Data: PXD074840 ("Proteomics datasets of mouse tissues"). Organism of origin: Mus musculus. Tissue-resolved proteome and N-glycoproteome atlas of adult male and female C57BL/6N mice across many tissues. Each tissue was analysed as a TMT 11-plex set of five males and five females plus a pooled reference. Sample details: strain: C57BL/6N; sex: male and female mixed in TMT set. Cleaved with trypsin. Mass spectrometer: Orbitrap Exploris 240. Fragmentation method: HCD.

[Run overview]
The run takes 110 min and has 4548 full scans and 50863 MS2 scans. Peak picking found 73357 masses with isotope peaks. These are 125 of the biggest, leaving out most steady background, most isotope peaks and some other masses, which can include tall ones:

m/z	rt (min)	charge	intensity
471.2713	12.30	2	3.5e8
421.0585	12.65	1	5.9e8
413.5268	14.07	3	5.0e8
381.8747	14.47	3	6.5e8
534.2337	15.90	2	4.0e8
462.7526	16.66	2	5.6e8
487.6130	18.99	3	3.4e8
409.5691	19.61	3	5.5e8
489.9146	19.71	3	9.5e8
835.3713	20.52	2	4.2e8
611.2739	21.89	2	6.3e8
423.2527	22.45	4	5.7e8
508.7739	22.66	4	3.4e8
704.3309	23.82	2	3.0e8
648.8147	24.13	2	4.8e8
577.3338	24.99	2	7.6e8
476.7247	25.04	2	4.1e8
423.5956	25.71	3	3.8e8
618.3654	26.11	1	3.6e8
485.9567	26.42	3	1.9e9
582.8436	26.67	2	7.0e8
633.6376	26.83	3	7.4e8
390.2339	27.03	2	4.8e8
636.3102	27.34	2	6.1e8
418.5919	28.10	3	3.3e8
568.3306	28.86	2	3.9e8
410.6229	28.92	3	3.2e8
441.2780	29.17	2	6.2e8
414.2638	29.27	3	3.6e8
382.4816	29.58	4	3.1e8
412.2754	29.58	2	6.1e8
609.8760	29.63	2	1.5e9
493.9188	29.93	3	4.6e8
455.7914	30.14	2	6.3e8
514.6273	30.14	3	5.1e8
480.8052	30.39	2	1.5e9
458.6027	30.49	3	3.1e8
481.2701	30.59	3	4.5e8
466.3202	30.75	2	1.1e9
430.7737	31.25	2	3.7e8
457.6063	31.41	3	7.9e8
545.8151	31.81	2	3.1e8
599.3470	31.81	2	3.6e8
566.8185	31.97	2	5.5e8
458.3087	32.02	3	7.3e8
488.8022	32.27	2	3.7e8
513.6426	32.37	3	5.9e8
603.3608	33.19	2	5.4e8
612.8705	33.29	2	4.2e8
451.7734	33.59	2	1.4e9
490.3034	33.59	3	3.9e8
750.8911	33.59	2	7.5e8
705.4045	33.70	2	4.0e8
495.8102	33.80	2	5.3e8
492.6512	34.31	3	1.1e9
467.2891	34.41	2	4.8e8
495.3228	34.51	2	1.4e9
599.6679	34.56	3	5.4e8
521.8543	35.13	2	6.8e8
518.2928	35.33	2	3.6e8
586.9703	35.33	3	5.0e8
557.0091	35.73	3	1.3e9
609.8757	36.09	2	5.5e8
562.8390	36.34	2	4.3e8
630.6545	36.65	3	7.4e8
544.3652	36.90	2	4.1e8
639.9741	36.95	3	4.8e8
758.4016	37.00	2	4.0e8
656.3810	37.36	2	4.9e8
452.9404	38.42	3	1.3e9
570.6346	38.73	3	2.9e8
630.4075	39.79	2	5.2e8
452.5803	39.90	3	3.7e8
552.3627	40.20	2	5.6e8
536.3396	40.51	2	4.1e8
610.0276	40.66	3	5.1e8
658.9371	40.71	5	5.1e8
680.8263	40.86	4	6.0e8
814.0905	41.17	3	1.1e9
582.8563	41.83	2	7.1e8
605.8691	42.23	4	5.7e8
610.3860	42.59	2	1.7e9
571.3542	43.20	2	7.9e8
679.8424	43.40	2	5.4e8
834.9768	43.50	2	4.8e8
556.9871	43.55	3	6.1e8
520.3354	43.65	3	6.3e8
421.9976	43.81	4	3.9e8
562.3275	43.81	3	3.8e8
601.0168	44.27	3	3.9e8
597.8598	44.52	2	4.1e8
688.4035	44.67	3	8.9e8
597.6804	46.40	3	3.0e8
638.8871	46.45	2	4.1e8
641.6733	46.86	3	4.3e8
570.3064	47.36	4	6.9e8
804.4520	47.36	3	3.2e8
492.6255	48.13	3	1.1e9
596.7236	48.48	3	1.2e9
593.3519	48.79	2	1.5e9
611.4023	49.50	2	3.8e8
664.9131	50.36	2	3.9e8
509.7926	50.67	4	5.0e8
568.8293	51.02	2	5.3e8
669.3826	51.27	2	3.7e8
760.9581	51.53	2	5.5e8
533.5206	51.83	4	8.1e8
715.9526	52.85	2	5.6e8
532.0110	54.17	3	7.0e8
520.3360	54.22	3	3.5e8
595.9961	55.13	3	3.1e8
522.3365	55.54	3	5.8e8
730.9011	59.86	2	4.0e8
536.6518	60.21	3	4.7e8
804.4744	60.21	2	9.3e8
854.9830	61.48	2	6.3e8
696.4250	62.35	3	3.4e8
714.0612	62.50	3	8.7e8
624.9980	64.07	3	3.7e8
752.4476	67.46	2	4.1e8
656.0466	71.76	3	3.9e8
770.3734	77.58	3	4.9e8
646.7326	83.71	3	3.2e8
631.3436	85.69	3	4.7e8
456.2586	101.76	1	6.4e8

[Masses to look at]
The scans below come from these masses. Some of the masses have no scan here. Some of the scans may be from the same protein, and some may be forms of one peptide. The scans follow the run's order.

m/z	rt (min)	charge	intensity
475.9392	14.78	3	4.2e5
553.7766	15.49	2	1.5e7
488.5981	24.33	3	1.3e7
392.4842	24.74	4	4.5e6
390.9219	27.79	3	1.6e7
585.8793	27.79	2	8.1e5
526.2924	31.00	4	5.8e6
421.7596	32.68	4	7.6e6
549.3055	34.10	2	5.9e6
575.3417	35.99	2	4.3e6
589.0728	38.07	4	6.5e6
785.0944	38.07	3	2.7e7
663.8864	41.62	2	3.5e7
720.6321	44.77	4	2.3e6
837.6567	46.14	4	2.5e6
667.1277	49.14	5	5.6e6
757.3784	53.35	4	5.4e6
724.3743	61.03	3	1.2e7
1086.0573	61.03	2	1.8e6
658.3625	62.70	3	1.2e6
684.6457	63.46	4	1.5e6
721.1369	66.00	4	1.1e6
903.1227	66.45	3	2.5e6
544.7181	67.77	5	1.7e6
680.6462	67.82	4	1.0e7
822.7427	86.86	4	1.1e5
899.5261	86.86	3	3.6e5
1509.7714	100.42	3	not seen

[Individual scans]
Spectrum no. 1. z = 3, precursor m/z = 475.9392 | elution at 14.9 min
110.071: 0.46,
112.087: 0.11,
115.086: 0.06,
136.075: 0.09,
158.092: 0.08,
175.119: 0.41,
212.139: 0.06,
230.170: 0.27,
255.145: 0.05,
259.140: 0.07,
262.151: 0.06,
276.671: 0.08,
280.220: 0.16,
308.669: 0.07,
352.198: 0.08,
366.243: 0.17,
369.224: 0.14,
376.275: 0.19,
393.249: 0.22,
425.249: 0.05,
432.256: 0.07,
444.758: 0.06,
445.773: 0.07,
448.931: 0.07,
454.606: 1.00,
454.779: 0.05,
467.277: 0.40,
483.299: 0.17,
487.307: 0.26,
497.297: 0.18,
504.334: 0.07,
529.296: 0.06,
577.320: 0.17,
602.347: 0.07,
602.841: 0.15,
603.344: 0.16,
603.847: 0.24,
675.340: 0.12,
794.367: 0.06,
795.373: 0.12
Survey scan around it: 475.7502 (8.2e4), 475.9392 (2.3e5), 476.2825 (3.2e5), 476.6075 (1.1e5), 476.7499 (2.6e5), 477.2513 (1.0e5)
Sequence: [+229.1629]-K[+229.1629]M[+15.9949]DAHPPR, probable
From: Gelsolin (Gsn, P13020)
Interpreted peaks: 454.606 (precursor-CH4SO+++); 110.071 (imm(H)); 175.119 (y1); 230.170 (whole tag); 577.320 (y5); 369.224 (y3); 112.087 (imm(R-NH3)); 158.092 (y1-NH3); 352.198 (y3-NH3); 529.296 (b5++); 425.249 (b3++); 255.145 (y2-NH3)

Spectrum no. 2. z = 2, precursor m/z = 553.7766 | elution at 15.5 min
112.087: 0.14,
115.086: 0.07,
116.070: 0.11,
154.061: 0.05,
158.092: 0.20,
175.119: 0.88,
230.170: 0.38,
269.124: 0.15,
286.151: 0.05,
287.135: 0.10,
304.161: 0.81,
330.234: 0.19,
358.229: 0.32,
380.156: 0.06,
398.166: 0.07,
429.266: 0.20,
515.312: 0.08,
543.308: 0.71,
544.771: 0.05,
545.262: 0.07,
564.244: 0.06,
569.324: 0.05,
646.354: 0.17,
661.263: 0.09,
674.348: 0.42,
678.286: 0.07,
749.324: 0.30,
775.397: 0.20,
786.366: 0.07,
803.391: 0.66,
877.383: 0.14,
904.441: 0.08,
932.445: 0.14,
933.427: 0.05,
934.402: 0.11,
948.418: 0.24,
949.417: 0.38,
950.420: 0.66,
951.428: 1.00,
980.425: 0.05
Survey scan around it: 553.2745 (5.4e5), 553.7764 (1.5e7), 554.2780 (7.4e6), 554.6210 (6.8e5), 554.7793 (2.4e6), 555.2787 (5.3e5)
Sequence: [+229.1629]-QANMEER, confident
From: Gelsolin (Gsn, P13020)
Interpreted peaks: 175.119 (y1); 304.161 (y2); 543.308 (b3); 803.391 (b5); 674.348 (b4); 230.170 (whole tag); 358.229 (b1); 749.324 (y6); 429.266 (b2); 158.092 (y1-NH3); 775.397 (a5); 330.234 (a1); 646.354 (a4); 112.087 (imm(R-NH3)); 287.135 (y2-NH3); 661.263 (y5-NH3); 515.312 (a3); 786.366 (b5-NH3); 545.262 (precursor-NH3++); 678.286 (y5); 564.244 (y4); 286.151 (y2-H2O); 544.771 (precursor-H2O++)

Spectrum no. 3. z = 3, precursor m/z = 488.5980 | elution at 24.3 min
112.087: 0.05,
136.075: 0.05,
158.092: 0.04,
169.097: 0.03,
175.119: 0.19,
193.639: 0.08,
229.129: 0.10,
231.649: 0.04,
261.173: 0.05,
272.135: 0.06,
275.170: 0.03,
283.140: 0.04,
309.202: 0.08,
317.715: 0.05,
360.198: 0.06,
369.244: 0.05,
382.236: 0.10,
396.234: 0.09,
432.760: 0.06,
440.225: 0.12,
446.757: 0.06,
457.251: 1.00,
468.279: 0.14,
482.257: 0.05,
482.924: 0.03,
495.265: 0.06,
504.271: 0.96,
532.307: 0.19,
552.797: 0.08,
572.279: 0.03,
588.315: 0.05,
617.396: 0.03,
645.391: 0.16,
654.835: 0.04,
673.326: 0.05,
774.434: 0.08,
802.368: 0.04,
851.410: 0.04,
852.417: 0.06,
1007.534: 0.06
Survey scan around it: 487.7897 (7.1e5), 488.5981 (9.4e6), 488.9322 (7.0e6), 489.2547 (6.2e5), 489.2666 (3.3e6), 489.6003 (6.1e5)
Sequence: [+229.1629]-RYIETDPANR, confident
From: Gelsolin (Gsn, P13020)
Interpreted peaks: 457.251 (y4); 504.271 (b6++); 175.119 (y1); 532.307 (b2-NH3); 645.391 (b3-NH3); 440.225 (y4-NH3); 229.129 (y4++); 396.234 (b4++); 774.434 (b4-NH3); 552.797 (b7++); 193.639 (b1++); 272.135 (y2-NH3); 1007.534 (b6); 495.265 (b6-H2O++); 446.757 (b5++); 360.198 (y3); 112.087 (imm(R-NH3)); 588.315 (b8++); 673.326 (y6); 136.075 (imm(Y)); 283.140 (internal PAN); 802.368 (y7); 158.092 (y1-NH3); 275.170 (b2++); 482.924 (precursor-NH3+++); 169.097 (internal PA); 572.279 (y5)

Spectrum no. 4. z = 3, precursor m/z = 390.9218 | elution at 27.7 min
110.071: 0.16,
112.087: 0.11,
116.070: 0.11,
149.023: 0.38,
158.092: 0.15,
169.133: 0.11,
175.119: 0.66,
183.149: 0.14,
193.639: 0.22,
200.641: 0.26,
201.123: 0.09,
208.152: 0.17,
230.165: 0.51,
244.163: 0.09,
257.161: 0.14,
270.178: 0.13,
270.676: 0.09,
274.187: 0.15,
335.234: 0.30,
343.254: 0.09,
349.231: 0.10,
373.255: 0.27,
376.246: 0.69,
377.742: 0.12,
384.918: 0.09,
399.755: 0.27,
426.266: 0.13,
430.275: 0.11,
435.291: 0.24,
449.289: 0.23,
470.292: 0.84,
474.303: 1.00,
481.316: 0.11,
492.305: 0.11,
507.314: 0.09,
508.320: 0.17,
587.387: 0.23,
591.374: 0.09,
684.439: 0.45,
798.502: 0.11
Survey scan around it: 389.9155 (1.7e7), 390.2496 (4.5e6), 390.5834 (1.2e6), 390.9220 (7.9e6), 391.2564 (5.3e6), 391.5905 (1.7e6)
Sequence: [+229.1629]-RTPITVVR, confident
From: Gelsolin (Gsn, P13020)
Interpreted peaks: 474.303 (y4); 470.292 (b2-NH3); 175.119 (y1); 684.439 (y6); 399.755 (b5++); 373.255 (y3); 449.289 (b6++); 587.387 (y5); 193.639 (b1++); 274.187 (y2); 158.092 (y1-NH3); 257.161 (y2-NH3); 112.087 (imm(R-NH3)); 798.502 (b5); 349.231 (b4++); 244.163 (b2++); 384.918 (precursor-H2O+++); 201.123 (internal TV)

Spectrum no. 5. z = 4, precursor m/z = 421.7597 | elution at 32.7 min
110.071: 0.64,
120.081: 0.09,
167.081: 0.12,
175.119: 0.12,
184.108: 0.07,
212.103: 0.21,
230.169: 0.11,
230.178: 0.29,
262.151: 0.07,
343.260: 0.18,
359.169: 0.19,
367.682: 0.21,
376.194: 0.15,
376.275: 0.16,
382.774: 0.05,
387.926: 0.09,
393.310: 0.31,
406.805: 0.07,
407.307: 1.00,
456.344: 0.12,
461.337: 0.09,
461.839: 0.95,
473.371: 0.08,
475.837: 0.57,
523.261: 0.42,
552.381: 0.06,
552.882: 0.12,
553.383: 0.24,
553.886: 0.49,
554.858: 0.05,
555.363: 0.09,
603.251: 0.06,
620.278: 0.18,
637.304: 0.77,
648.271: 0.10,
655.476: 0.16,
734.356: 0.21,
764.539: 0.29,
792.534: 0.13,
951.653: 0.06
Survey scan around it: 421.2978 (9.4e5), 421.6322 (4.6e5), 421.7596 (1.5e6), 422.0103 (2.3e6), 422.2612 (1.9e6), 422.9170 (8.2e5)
Sequence: [+229.1629]-IIK[+229.1629]HPNFNSR, probable
From: Trypsin-4 (Try4, Q9R0T7) (or a close relative)
Interpreted peaks: 637.304 (y5); 110.071 (imm(H)); 523.261 (y4); 734.356 (y6); 367.682 (y6++); 212.103 (internal PN); 359.169 (y3-NH3); 620.278 (y5-NH3); 376.194 (y3); 175.119 (y1); 230.169 (whole tag); 387.926 (b6+++); 120.081 (imm(F)); 262.151 (y2); 184.108 (internal PN-CO)

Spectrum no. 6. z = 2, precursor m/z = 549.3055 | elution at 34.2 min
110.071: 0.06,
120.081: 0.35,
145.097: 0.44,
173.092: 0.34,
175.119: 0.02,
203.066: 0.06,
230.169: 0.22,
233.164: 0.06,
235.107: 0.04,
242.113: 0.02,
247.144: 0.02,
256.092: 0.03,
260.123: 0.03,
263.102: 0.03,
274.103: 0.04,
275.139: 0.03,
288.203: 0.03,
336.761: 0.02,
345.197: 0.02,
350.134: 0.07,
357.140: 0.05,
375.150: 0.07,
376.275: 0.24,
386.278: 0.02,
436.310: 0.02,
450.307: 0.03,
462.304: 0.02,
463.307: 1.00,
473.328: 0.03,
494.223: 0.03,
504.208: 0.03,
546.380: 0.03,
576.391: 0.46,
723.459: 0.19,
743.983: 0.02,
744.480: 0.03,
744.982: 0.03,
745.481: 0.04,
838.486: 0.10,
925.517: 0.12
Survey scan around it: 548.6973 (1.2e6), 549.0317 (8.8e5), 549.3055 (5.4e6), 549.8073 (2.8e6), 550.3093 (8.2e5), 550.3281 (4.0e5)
Sequence: TASDFISK[+229.1629], confident
From: Gelsolin (Gsn, P13020)
Interpreted peaks: 463.307 (y2); 576.391 (y3); 145.097 (a2); 120.081 (imm(F)); 173.092 (b2); 376.275 (y1); 230.169 (whole tag); 723.459 (y4); 925.517 (y6); 838.486 (y5); 350.134 (internal SDF); 375.150 (b4); 203.066 (internal SD); 357.140 (b4-H2O); 274.103 (internal ASD); 235.107 (internal DF-CO); 260.123 (b3); 256.092 (internal ASD-H2O); 263.102 (internal DF); 504.208 (b5-H2O); 242.113 (b3-H2O)

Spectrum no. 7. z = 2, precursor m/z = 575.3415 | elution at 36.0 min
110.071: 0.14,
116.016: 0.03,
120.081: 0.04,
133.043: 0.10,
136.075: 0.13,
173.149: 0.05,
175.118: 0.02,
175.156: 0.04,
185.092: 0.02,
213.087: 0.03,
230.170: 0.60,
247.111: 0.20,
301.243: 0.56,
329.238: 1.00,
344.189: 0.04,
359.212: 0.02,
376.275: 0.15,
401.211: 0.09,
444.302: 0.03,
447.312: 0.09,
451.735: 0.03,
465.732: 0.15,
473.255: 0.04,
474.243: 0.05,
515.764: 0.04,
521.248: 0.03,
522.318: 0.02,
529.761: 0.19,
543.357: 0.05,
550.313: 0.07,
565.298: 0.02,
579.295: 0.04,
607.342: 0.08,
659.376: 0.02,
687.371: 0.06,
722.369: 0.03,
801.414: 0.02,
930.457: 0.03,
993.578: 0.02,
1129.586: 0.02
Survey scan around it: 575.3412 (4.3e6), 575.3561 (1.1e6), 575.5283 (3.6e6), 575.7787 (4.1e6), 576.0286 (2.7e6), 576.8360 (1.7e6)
Sequence: no confident match

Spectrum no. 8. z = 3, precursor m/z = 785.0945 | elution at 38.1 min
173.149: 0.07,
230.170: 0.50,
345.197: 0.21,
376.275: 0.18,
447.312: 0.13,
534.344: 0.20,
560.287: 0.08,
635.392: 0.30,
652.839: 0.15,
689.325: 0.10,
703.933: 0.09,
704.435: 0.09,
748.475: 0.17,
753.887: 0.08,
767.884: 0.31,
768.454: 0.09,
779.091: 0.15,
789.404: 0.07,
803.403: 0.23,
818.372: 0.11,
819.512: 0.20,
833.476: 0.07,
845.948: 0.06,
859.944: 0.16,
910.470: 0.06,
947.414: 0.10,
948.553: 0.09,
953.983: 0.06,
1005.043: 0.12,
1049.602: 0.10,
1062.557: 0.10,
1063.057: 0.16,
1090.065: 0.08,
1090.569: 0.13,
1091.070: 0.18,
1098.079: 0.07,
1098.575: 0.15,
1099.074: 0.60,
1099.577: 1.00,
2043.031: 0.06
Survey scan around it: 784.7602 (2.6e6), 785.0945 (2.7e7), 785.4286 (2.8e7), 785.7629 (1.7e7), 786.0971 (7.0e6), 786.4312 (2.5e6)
Sequence: [+229.1629]-DSQEEEK[+229.1629]TEALTSAK[+229.1629], confident
From: Gelsolin (Gsn, P13020)
Interpreted peaks: 230.170 (whole tag); 767.884 (b9++); 635.392 (y4); 803.403 (b10++); 345.197 (b1); 534.344 (y3); 819.512 (y6); 376.275 (y1); 748.475 (y5); 859.944 (b11++); 779.091 (precursor-H2O+++); 652.839 (b7++); 447.312 (y2); 1005.043 (y14++); 818.372 (b5); 1049.602 (y8); 947.414 (b6); 689.325 (b4); 704.435 (y9++ iso1); 768.454 (y10++); 948.553 (y7); 703.933 (y9++); 560.287 (b3); 953.983 (b13++); 910.470 (b12++)

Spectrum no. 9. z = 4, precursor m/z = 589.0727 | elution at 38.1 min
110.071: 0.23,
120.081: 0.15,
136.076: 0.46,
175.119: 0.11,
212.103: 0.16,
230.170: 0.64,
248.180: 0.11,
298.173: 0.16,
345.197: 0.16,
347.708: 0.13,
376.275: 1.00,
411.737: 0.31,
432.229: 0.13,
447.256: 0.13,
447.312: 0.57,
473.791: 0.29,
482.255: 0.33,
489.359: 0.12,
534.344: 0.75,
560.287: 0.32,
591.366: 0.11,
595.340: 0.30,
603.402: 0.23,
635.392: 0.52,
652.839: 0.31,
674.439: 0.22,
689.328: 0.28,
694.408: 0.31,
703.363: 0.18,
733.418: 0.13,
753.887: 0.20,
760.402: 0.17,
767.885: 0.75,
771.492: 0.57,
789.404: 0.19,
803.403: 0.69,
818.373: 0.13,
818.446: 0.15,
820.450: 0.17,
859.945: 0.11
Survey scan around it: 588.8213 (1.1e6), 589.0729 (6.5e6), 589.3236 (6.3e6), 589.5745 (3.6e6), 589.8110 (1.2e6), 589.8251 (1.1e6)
The same neutral mass as scan 8, in a different charge state and at about the same time. Recurring here: that scan's b7++, b9++, b10++, b11++, y1, y2, y3 and y4.
Sequence: [+229.1629]-DSQEEEK[+229.1629]TEALTSAK[+229.1629], confident
From: Gelsolin (Gsn, P13020)
Interpreted peaks: 376.275 (y1); 767.885 (b9++); 534.344 (y3); 803.403 (b10++); 230.170 (whole tag); 447.312 (y2); 635.392 (y4); 560.287 (b3); 652.839 (b7++); 689.328 (b4); 703.363 (b8++); 345.197 (b1); 818.373 (b5); 432.229 (b2); 859.945 (b11++)

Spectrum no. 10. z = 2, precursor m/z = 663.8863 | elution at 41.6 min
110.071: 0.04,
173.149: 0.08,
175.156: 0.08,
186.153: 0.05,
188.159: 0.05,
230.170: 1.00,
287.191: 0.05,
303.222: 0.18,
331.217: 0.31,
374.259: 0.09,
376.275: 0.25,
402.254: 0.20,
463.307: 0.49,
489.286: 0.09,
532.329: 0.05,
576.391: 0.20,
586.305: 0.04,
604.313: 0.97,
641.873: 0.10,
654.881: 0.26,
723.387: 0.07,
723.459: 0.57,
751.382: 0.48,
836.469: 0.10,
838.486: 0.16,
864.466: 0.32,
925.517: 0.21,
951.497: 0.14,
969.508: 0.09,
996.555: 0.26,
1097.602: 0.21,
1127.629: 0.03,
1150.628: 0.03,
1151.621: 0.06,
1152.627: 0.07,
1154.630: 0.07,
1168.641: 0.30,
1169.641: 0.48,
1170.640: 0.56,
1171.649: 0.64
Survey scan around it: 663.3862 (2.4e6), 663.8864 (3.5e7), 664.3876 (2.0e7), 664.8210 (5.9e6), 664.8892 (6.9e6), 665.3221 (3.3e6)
Against scan 6, the neutral mass is about 229.16 Da heavier. Shared peaks include that scan's y1, y2, y3, y4, y5 and y6. Shifted by that mass: scan 6's b2 to 402.254, b3 to 489.286, b4 to 604.313.
Sequence: [+229.1629]-TASDFISK[+229.1629], confident
From: Gelsolin (Gsn, P13020)
Interpreted peaks: 230.170 (whole tag); 604.313 (b4); 723.459 (y4); 463.307 (y2); 751.382 (b5); 864.466 (b6); 331.217 (b1); 996.555 (y7); 654.881 (precursor-H2O++); 376.275 (y1); 925.517 (y6); 576.391 (y3); 402.254 (b2); 303.222 (a1); 838.486 (y5); 951.497 (b7); 836.469 (a6); 489.286 (b3); 374.259 (a2); 723.387 (a5); 586.305 (b4-H2O)

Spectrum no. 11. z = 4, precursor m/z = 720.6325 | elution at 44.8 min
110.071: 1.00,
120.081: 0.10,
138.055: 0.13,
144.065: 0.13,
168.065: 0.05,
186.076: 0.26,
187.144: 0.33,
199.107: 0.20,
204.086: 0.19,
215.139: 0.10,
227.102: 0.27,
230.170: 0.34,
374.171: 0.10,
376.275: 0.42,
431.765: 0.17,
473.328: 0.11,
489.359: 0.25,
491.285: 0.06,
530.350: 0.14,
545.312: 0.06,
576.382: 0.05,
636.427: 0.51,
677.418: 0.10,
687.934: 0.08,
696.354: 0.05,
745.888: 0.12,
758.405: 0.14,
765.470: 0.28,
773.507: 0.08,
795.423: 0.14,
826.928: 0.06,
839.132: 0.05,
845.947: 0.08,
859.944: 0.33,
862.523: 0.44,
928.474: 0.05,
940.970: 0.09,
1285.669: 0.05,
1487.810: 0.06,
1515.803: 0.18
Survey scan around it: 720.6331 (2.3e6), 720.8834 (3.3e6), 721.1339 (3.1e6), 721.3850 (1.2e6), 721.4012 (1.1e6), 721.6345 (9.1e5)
Sequence: none found

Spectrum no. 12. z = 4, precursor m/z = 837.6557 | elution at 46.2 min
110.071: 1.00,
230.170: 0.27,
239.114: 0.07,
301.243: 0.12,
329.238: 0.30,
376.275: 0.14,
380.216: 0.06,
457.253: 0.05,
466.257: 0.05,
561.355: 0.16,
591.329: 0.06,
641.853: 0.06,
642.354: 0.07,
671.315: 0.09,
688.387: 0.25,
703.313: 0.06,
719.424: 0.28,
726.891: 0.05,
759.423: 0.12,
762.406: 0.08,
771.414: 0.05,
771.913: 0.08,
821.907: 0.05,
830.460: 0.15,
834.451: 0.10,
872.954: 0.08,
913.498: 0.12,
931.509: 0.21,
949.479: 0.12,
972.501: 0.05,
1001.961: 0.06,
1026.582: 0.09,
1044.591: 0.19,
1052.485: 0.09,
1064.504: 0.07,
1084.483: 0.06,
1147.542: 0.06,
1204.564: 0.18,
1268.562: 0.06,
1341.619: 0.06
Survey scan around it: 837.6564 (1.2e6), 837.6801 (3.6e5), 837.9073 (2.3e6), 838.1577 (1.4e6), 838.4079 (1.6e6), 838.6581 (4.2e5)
Sequence: [+229.1629]-VPFDAATLHTSTAMAAQHGM[+15.9949]DDDGTGQK[+229.1629], confident
From: Gelsolin (Gsn, P13020)
Interpreted peaks: 110.071 (imm(H)); 329.238 (b1); 719.424 (y5); 230.170 (whole tag); 688.387 (b4); 931.509 (b7); 1044.591 (b8); 1204.564 (y10-CH4SO); 561.355 (y3); 830.460 (b6); 376.275 (y1); 913.498 (b7-H2O); 301.243 (a1); 759.423 (b5); 949.479 (y7); 834.451 (y6); 1026.582 (b8-H2O); 671.315 (y11-CH4SO++); 762.406 (b13-H2O++); 771.913 (b13++ iso1); 642.354 (b10++ iso1); 239.114 (internal HT); 1064.504 (y8); 641.853 (b10++); 1341.619 (y11-CH4SO); 703.313 (y11++); 1147.542 (y9-CH4SO); 591.329 (b9++); 1268.562 (y10); 726.891 (b12-H2O++); 771.414 (b13++)

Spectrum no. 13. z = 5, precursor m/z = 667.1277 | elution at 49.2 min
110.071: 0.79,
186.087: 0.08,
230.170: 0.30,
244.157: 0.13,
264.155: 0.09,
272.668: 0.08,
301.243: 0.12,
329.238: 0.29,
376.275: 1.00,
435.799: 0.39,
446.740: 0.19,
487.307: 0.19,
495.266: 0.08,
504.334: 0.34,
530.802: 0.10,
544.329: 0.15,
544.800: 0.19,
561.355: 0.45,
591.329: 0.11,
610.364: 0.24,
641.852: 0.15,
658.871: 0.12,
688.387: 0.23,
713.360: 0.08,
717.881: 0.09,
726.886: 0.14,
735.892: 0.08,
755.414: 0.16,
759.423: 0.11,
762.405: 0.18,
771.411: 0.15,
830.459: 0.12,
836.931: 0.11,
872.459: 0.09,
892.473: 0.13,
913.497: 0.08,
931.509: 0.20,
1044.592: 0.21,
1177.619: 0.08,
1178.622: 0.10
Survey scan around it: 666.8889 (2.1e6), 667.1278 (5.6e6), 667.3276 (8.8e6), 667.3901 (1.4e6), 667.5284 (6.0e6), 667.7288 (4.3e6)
Against scan 12, the neutral mass is about 15.99 Da lighter. Recurring here: scan 12's b6, b7, b8, b9++, b10++, b13++, y1 and y3.
Sequence: [+229.1629]-VPFDAATLHTSTAMAAQHGMDDDGTGQK[+229.1629], confident
From: Gelsolin (Gsn, P13020)
Interpreted peaks: 376.275 (y1); 110.071 (imm(H)); 561.355 (y3); 504.334 (y2); 230.170 (whole tag); 329.238 (b1); 688.387 (b4); 1044.592 (b8); 931.509 (b7); 487.307 (y2-NH3); 762.405 (b13-H2O++); 544.329 (y3-NH3); 771.411 (b13++); 641.852 (b10++); 726.886 (b12-H2O++); 244.157 (y2-NH3++); 301.243 (a1); 830.459 (b6); 591.329 (b9++); 759.423 (b5); 836.931 (b14++); 272.668 (y3-NH3++); 913.497 (b7-H2O); 186.087 (internal GQ); 735.892 (b12++)

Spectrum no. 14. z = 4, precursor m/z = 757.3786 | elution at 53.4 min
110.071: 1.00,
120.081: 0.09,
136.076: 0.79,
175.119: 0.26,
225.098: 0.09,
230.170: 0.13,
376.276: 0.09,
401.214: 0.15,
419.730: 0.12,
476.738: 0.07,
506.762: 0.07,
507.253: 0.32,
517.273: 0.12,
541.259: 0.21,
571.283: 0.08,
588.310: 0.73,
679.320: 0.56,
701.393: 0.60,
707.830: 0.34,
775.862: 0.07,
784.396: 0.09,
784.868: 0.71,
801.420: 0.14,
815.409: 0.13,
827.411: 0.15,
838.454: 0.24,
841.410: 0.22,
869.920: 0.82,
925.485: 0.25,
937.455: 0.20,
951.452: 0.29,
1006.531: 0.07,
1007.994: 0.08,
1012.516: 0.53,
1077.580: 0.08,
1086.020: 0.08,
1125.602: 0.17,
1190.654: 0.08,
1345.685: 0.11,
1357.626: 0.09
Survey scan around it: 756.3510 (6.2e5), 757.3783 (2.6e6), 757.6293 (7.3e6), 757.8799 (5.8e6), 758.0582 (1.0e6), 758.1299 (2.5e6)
Sequence: [+229.1629]-NWRDPDQTDGPGLGYLSSHIANVER, confident
From: Gelsolin (Gsn, P13020)
Interpreted peaks: 110.071 (imm(H)); 869.920 (b14++); 136.076 (imm(Y)); 588.310 (y5); 784.868 (b12++); 701.393 (y6); 679.320 (b9++); 1012.516 (y9); 707.830 (b10++); 507.253 (b6++); 951.452 (b15++); 175.119 (y1); 925.485 (y8); 838.454 (y7); 841.410 (b13++); 1125.602 (y10); 401.214 (b4++); 801.420 (b4); 230.170 (whole tag); 419.730 (y7++); 517.273 (y4); 1345.685 (y12); 784.396 (b4-NH3); 225.098 (internal SH); 1357.626 (b9); 571.283 (b7++); 1007.994 (b16++); 1086.020 (b18-H2O++); 506.762 (y9++); 775.862 (b12-H2O++)

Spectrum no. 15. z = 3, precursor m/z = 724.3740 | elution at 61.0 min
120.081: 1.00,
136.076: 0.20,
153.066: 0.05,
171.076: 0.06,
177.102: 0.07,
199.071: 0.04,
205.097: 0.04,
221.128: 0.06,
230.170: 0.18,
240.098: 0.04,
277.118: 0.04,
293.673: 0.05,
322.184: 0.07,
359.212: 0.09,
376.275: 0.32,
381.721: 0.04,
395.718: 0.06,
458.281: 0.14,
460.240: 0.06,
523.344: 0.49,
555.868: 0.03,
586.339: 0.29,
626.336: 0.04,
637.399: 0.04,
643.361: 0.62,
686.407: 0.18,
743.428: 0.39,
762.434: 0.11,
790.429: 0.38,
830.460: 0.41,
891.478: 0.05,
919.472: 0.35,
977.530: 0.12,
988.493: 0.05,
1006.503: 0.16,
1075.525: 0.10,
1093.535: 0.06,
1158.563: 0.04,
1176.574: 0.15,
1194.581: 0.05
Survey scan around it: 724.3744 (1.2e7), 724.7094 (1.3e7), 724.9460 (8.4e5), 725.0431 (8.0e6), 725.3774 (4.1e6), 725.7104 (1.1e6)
Sequence: [+229.1629]-EVQGFESSTFSGYFK[+229.1629], confident
From: Gelsolin (Gsn, P13020)
Interpreted peaks: 120.081 (imm(F)); 643.361 (b4); 523.344 (y2); 830.460 (y5); 743.428 (y4); 790.429 (b5); 919.472 (b6); 376.275 (y1); 586.339 (b3); 136.076 (imm(Y)); 686.407 (y3); 230.170 (whole tag); 1006.503 (b7); 1176.574 (b9-H2O); 458.281 (b2); 977.530 (y6); 762.434 (a5); 1075.525 (b8-H2O); 359.212 (b1); 177.102 (internal GF-CO); 1093.535 (b8); 891.478 (a6); 988.493 (b7-H2O); 1194.581 (b9); 205.097 (internal GF); 277.118 (internal FE); 626.336 (b4-NH3)

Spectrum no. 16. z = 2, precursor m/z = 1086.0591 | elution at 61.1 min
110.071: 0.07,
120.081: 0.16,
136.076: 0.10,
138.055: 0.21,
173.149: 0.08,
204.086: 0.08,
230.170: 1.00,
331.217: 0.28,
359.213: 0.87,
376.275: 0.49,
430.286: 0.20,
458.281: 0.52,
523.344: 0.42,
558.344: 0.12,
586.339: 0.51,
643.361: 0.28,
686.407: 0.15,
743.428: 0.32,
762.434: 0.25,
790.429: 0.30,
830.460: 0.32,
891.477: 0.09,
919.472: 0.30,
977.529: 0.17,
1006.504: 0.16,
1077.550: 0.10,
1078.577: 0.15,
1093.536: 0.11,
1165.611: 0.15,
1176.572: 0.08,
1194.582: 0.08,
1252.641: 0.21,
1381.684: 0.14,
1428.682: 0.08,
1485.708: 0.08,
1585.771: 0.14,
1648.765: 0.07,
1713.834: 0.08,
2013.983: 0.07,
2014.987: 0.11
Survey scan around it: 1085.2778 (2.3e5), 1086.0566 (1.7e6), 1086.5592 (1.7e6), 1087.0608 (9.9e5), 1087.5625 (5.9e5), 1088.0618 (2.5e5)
Same neutral mass as scan 15, at another charge and at about the same time. The peaks in common include that scan's b8, b9, y1, y2, y3, y4, y5 and y6.
Sequence: [+229.1629]-EVQGFESSTFSGYFK[+229.1629], confident
From: Gelsolin (Gsn, P13020)
Interpreted peaks: 230.170 (whole tag); 359.213 (b1); 458.281 (b2); 586.339 (b3); 376.275 (y1); 523.344 (y2); 830.460 (y5); 743.428 (y4); 919.472 (b6); 790.429 (b5); 643.361 (b4); 331.217 (a1); 762.434 (a5); 1252.641 (y9); 430.286 (a2); 977.529 (y6); 1006.504 (b7); 120.081 (imm(F)); 686.407 (y3); 1165.611 (y8); 1078.577 (y7); 1585.771 (y12); 1381.684 (y10); 558.344 (a3); 1093.536 (b8); 136.076 (imm(Y)); 1077.550 (precursor-NH3++); 891.477 (a6); 1485.708 (b12); 1428.682 (b11); 1176.572 (b9-H2O); 1194.582 (b9); 1713.834 (y13); 1648.765 (b13)

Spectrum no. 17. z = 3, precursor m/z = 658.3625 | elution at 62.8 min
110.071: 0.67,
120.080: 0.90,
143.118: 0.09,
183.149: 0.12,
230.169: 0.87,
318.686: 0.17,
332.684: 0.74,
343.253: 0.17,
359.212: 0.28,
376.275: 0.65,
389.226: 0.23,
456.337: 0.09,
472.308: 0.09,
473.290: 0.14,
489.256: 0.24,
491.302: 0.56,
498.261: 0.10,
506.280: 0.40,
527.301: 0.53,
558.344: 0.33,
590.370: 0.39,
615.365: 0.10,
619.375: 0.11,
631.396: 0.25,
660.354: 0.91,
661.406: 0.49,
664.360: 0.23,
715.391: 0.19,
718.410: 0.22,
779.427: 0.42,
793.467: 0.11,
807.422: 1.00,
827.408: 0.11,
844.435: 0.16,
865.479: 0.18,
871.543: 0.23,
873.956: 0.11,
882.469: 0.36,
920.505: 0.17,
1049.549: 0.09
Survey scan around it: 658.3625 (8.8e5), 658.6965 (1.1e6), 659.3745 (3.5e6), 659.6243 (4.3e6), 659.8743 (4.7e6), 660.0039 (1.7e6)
Sequence: [+229.1629]-EPAHLMSLFGGK[+229.1629]PM, confident
From: Gelsolin (Gsn, P13020)
Interpreted peaks: 120.080 (imm(F)); 230.169 (whole tag); 332.684 (b4++); 110.071 (imm(H)); 527.301 (b3); 359.212 (b1); 489.256 (b7-H2O++); 389.226 (b5++); 664.360 (b4); 718.410 (y5); 865.479 (y6); 619.375 (internal FGGK[+229.1629]); 498.261 (b7++); 472.308 (internal GGK[+229.1629])

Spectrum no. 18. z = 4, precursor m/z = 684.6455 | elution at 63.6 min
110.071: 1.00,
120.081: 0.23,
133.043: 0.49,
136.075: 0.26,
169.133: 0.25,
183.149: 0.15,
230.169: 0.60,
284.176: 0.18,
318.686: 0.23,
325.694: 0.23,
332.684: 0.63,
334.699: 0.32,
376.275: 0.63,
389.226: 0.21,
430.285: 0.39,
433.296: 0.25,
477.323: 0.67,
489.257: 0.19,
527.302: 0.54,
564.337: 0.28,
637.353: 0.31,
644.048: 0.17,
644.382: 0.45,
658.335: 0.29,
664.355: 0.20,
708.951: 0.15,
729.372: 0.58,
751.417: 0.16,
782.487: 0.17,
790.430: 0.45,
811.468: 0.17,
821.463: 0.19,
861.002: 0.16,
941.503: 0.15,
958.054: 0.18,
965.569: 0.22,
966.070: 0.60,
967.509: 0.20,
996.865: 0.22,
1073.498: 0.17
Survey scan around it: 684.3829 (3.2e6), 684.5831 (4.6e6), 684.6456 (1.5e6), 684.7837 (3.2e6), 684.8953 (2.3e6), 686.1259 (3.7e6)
Sequence: [+229.1629]-EPAHLMSLFGGK[+229.1629]PM[+15.9949]IIYK[+229.1629], possible or [+229.1629]-EPAHLM[+15.9949]SLFGGK[+229.1629]PMIIYK[+229.1629], unlikely
From: Gelsolin (Gsn, P13020), if the peptide is right
Interpreted peaks (first sequence): 110.071 (imm(H)); 376.275 (y1); 332.684 (b4++); 230.169 (whole tag); 527.302 (b3); 136.075 (imm(Y)); 120.081 (imm(F)); 389.226 (b5++); 664.355 (b4); 489.257 (b7-H2O++)

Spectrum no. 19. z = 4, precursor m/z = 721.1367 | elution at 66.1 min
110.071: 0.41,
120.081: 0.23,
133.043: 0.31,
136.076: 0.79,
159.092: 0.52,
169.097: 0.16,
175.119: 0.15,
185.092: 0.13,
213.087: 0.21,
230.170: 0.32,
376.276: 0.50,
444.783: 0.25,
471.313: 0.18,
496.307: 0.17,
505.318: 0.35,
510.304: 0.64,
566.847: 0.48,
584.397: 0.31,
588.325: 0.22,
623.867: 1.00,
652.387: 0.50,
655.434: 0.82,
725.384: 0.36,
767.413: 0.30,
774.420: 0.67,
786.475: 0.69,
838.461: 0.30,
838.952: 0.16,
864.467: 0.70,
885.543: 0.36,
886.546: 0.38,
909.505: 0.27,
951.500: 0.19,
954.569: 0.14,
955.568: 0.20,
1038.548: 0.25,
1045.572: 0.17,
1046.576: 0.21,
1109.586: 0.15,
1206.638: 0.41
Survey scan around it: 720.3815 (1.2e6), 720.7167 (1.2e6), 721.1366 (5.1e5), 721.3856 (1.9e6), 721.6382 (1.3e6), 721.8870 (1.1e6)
Sequence: [+229.1629]-K[+229.1629]ETAMINWDQPAEAIHNWIR, confident
From: Cytosolic 10-formyltetrahydrofolate dehydrogenase (Aldh1l1, Q8R0Y6)
Interpreted peaks: 623.867 (b7++); 774.420 (b9++); 510.304 (b5++); 159.092 (imm(W)); 566.847 (b6++); 1206.638 (y10); 110.071 (imm(H)); 725.384 (y5); 230.170 (whole tag); 838.461 (y6); 909.505 (y7); 444.783 (b4++); 1038.548 (y8); 588.325 (y4); 169.097 (internal PA); 1109.586 (y9); 175.119 (y1)
Likely also present: [+229.1629]-IQLAMVC[+57.0215]YSPDFEK[+229.1629] (3+), giving 376.276 (y1); 471.313 (b2); 505.318 (y2); 584.397 (b3); 652.387 (y3); 655.434 (b4); 767.413 (y4); 786.475 (b5); 864.467 (y5); 885.543 (b6); 951.500 (y6); 1045.572 (b7)

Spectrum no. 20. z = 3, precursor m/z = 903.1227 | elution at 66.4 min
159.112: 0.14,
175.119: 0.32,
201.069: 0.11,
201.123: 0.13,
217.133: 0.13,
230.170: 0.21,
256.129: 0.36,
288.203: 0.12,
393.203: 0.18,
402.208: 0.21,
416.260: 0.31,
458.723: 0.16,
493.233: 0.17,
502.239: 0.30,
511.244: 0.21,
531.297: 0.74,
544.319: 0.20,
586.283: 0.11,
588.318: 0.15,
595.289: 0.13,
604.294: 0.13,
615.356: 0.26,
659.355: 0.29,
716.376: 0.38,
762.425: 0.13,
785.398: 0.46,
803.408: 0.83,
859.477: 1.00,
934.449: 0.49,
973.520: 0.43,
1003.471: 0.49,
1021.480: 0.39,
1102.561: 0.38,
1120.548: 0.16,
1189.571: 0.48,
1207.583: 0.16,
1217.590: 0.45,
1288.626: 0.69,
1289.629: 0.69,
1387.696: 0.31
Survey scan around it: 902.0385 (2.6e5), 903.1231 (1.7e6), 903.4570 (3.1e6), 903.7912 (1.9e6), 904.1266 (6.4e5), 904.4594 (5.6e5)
Sequence: [+229.1629]-VSN[+0.9840]GAGSMSVSLVADENPFAQGALR, confident
From: Gelsolin (Gsn, P13020)
Interpreted peaks: 859.477 (y8); 803.408 (b7); 531.297 (b3); 1289.629 (y12 iso1); 1288.626 (y12); 934.449 (b8); 1003.471 (b9-H2O); 1189.571 (b11-H2O); 785.398 (b7-H2O); 1217.590 (y11); 973.520 (y9); 1021.480 (b9); 1102.561 (y10); 716.376 (b6); 175.119 (y1); 1387.696 (y13); 416.260 (y4); 659.355 (b5); 615.356 (y6); 230.170 (whole tag); 544.319 (y5); 1207.583 (b11); 1120.548 (b10); 588.318 (b4); 201.123 (internal SL); 762.425 (y7); 288.203 (y2)

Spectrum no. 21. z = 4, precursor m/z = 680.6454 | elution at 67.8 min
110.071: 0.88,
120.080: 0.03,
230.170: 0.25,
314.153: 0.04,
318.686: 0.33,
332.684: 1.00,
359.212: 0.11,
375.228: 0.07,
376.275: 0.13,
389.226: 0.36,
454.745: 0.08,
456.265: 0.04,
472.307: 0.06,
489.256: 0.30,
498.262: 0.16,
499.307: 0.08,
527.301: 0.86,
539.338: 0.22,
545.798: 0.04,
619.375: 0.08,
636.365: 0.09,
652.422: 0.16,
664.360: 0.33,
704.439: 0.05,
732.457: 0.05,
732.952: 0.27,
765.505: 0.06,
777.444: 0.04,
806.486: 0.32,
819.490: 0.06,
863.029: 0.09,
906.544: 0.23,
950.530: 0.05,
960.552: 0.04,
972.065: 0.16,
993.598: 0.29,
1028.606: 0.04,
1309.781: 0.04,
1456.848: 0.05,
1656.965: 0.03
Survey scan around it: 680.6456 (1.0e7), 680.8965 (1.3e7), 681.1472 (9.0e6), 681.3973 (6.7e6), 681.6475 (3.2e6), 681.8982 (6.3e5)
Relative to scan 17, this peptide measures about 746.49 Da heavier. The peaks in common include scan 17's b1, b3, b4, b4++, b5++ and b7++.
Sequence: [+229.1629]-EPAHLMSLFGGK[+229.1629]PMIIYK[+229.1629], confident
From: Gelsolin (Gsn, P13020)
Interpreted peaks: 332.684 (b4++); 110.071 (imm(H)); 527.301 (b3); 389.226 (b5++); 664.360 (b4); 806.486 (y10++); 489.256 (b7-H2O++); 993.598 (y6); 732.952 (y9++); 230.170 (whole tag); 906.544 (y12++); 539.338 (y2); 498.262 (b7++); 972.065 (y13++); 652.422 (y3); 376.275 (y1); 359.212 (b1); 863.029 (y11++); 636.365 (a4); 454.745 (b6++); 619.375 (internal FGGK[+229.1629]); 499.307 (a3); 472.307 (internal GGK[+229.1629]); 765.505 (y4); 704.439 (y8++); 1028.606 (y14++); 545.798 (b8-H2O++); 777.444 (b5); 456.265 (b2); 120.080 (imm(F))

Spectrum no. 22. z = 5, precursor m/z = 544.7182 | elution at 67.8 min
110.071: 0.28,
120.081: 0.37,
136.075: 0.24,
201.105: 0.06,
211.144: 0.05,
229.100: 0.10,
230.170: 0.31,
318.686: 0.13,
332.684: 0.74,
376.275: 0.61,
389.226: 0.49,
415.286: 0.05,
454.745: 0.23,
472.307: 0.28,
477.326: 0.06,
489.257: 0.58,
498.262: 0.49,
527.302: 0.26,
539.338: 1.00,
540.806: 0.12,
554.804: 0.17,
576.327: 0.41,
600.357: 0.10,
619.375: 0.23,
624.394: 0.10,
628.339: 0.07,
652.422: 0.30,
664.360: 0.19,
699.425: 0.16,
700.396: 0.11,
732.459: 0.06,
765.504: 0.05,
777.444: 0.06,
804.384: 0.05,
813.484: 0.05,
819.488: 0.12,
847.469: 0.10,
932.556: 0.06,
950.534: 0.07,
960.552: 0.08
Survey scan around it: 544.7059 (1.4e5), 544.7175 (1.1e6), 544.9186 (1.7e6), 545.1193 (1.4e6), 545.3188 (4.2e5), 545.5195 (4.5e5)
The same neutral mass as scan 21, at another charge and at about the same time. Recurring here: that scan's b5, b5++, b6++, b7++, y1, y2, y3 and y4.
Sequence: [+229.1629]-EPAHLMSLFGGK[+229.1629]PMIIYK[+229.1629], confident
From: Gelsolin (Gsn, P13020)
Interpreted peaks: 539.338 (y2); 332.684 (b4++); 376.275 (y1); 489.257 (b7-H2O++); 389.226 (b5++); 498.262 (b7++); 576.327 (b12+++); 120.081 (imm(F)); 230.170 (whole tag); 652.422 (y3); 472.307 (internal GGK[+229.1629]); 110.071 (imm(H)); 527.302 (b3); 136.075 (imm(Y)); 454.745 (b6++); 619.375 (internal FGGK[+229.1629]); 664.360 (b4); 554.804 (b8++); 229.100 (internal PM); 628.339 (b9++); 777.444 (b5); 201.105 (internal PM-CO); 765.504 (y4); 415.286 (internal GK[+229.1629])

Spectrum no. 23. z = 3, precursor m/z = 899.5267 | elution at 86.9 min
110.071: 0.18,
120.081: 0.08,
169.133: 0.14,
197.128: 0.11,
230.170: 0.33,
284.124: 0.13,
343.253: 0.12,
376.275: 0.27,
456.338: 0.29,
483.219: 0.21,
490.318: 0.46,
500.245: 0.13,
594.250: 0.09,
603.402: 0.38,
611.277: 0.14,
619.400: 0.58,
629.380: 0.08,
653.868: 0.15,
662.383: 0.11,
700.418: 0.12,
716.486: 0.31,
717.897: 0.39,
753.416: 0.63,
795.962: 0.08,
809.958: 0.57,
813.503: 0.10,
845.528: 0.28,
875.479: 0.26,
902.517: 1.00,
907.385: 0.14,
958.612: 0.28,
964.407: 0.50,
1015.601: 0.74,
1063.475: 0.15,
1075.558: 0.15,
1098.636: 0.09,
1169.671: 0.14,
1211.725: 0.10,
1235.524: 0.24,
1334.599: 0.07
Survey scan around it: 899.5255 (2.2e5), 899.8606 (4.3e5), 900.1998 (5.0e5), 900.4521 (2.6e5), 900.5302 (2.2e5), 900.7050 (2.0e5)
Sequence: [+229.1629]-LLYPADIPVGNDQLLELLNK[+229.1629], confident
From: Periostin (Postn, Q62009)
Interpreted peaks: 902.517 (b6); 1015.601 (b7); 619.400 (b3); 490.318 (y2); 603.402 (y3); 230.170 (whole tag); 716.486 (y4); 456.338 (b2); 845.528 (y5); 958.612 (y6); 376.275 (y1); 483.219 (internal PVGND); 169.133 (internal PV-CO); 611.277 (internal PVGNDQ); 284.124 (internal PAD); 343.253 (b1); 197.128 (internal PV); 1211.725 (b9)
Likely also present: [+229.1629]-SALQAIGVEAHQAIMIGDDIVGDVGGAQQC[+57.0215]GMR (4+), giving 629.380 (b4); 700.418 (b5); 813.503 (b6); 907.385 (y8); 964.407 (y9); 1063.475 (y10); 1098.636 (b9); 1169.671 (b10); 1235.524 (y12); 1334.599 (y13)

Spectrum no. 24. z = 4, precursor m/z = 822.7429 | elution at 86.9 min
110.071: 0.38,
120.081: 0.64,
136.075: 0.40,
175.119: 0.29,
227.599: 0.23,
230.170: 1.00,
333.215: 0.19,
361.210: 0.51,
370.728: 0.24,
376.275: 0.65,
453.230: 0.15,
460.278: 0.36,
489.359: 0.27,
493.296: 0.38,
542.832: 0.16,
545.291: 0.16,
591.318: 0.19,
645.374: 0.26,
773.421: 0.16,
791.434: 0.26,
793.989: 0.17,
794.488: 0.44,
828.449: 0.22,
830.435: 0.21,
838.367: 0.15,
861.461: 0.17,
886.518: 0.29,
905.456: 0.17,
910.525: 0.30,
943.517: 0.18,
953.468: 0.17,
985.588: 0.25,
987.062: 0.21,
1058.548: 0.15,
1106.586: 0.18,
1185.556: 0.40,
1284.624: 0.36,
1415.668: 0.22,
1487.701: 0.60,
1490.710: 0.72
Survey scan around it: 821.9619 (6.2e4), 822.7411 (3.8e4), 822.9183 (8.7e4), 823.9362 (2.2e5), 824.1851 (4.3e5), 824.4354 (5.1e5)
Sequence: [+229.1629]-LNTSIQVVLLSATMPTDVLEVTK[+229.1629]K[+229.1629], probable
From: Eukaryotic initiation factor 4A-II (Eif4a2, P10630)
Interpreted peaks: 230.170 (whole tag); 376.275 (y1); 794.488 (y10++); 910.525 (y12++); 886.518 (b6); 645.374 (b4); 985.588 (b7)

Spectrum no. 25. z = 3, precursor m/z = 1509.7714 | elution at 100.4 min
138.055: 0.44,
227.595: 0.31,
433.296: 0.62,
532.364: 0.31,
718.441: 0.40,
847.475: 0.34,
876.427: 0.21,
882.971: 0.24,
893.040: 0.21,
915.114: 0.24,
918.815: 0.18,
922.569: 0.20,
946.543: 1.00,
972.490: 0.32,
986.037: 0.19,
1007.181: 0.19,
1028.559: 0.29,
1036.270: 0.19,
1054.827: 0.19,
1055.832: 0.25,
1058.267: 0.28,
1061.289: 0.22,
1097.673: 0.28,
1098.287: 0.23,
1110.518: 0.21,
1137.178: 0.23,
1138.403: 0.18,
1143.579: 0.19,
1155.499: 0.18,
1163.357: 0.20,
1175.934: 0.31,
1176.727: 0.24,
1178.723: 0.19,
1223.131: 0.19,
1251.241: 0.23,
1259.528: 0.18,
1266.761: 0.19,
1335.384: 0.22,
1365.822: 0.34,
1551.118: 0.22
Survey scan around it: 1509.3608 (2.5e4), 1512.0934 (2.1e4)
Sequence: [+229.1629]-FVIEEVPGELMQEDLATDDVMLLDTWDQVFVWVGK[+229.1629] at M+2, possible
From: Gelsolin (Gsn, P13020), if the peptide is right
Interpreted peaks: 946.543 (b6); 433.296 (y2); 847.475 (b5); 532.364 (y3)

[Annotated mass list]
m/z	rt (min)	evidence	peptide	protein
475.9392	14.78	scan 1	[+229.1629]-K[+229.1629]M[+15.9949]DAHPPR	Gsn
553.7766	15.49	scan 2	[+229.1629]-QANMEER	Gsn
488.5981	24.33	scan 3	[+229.1629]-RYIETDPANR	Gsn
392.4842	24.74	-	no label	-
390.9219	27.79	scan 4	[+229.1629]-RTPITVVR	Gsn
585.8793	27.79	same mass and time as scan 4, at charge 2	[+229.1629]-RTPITVVR	Gsn
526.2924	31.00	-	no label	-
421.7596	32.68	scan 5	[+229.1629]-IIK[+229.1629]HPNFNSR	Try4 (or a close relative)
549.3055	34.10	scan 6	TASDFISK[+229.1629]	Gsn
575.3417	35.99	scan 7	no label	-
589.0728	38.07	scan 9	[+229.1629]-DSQEEEK[+229.1629]TEALTSAK[+229.1629]	Gsn
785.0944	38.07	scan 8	[+229.1629]-DSQEEEK[+229.1629]TEALTSAK[+229.1629]	Gsn
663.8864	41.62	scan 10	[+229.1629]-TASDFISK[+229.1629]	Gsn
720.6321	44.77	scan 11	no label	-
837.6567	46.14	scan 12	[+229.1629]-VPFDAATLHTSTAMAAQHGM[+15.9949]DDDGTGQK[+229.1629]	Gsn
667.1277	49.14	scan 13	[+229.1629]-VPFDAATLHTSTAMAAQHGMDDDGTGQK[+229.1629]	Gsn
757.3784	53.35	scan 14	[+229.1629]-NWRDPDQTDGPGLGYLSSHIANVER	Gsn
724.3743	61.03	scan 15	[+229.1629]-EVQGFESSTFSGYFK[+229.1629]	Gsn
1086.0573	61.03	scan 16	[+229.1629]-EVQGFESSTFSGYFK[+229.1629]	Gsn
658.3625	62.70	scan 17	[+229.1629]-EPAHLMSLFGGK[+229.1629]PM	Gsn
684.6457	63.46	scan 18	[+229.1629]-EPAHLMSLFGGK[+229.1629]PM[+15.9949]IIYK[+229.1629] (only a guess)	Gsn, if the peptide is right
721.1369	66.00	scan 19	[+229.1629]-K[+229.1629]ETAMINWDQPAEAIHNWIR	Aldh1l1
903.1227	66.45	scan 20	[+229.1629]-VSN[+0.9840]GAGSMSVSLVADENPFAQGALR	Gsn
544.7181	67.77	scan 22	[+229.1629]-EPAHLMSLFGGK[+229.1629]PMIIYK[+229.1629]	Gsn
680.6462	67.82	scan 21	[+229.1629]-EPAHLMSLFGGK[+229.1629]PMIIYK[+229.1629]	Gsn
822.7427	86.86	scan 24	[+229.1629]-LNTSIQVVLLSATMPTDVLEVTK[+229.1629]K[+229.1629]	Eif4a2
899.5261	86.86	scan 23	[+229.1629]-LLYPADIPVGNDQLLELLNK[+229.1629]	Postn
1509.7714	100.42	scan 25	[+229.1629]-FVIEEVPGELMQEDLATDDVMLLDTWDQVFVWVGK[+229.1629] at M+2 (uncertain)	Gsn, if the peptide is right

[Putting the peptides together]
- Scans 1, 2, 3, 4, 6, 8, 9, 10, 12, 13, 14, 15, 16, 17, 20, 21 and 22: 12 peptides of Gelsolin (Gsn, P13020). These scans cover residues 146-160, 301-325, 347-353, 359-366, 393-445, 529-546, 659-666, 712-736 and 739-746 of its 780 residues. Scans 18 and 25 may belong here too.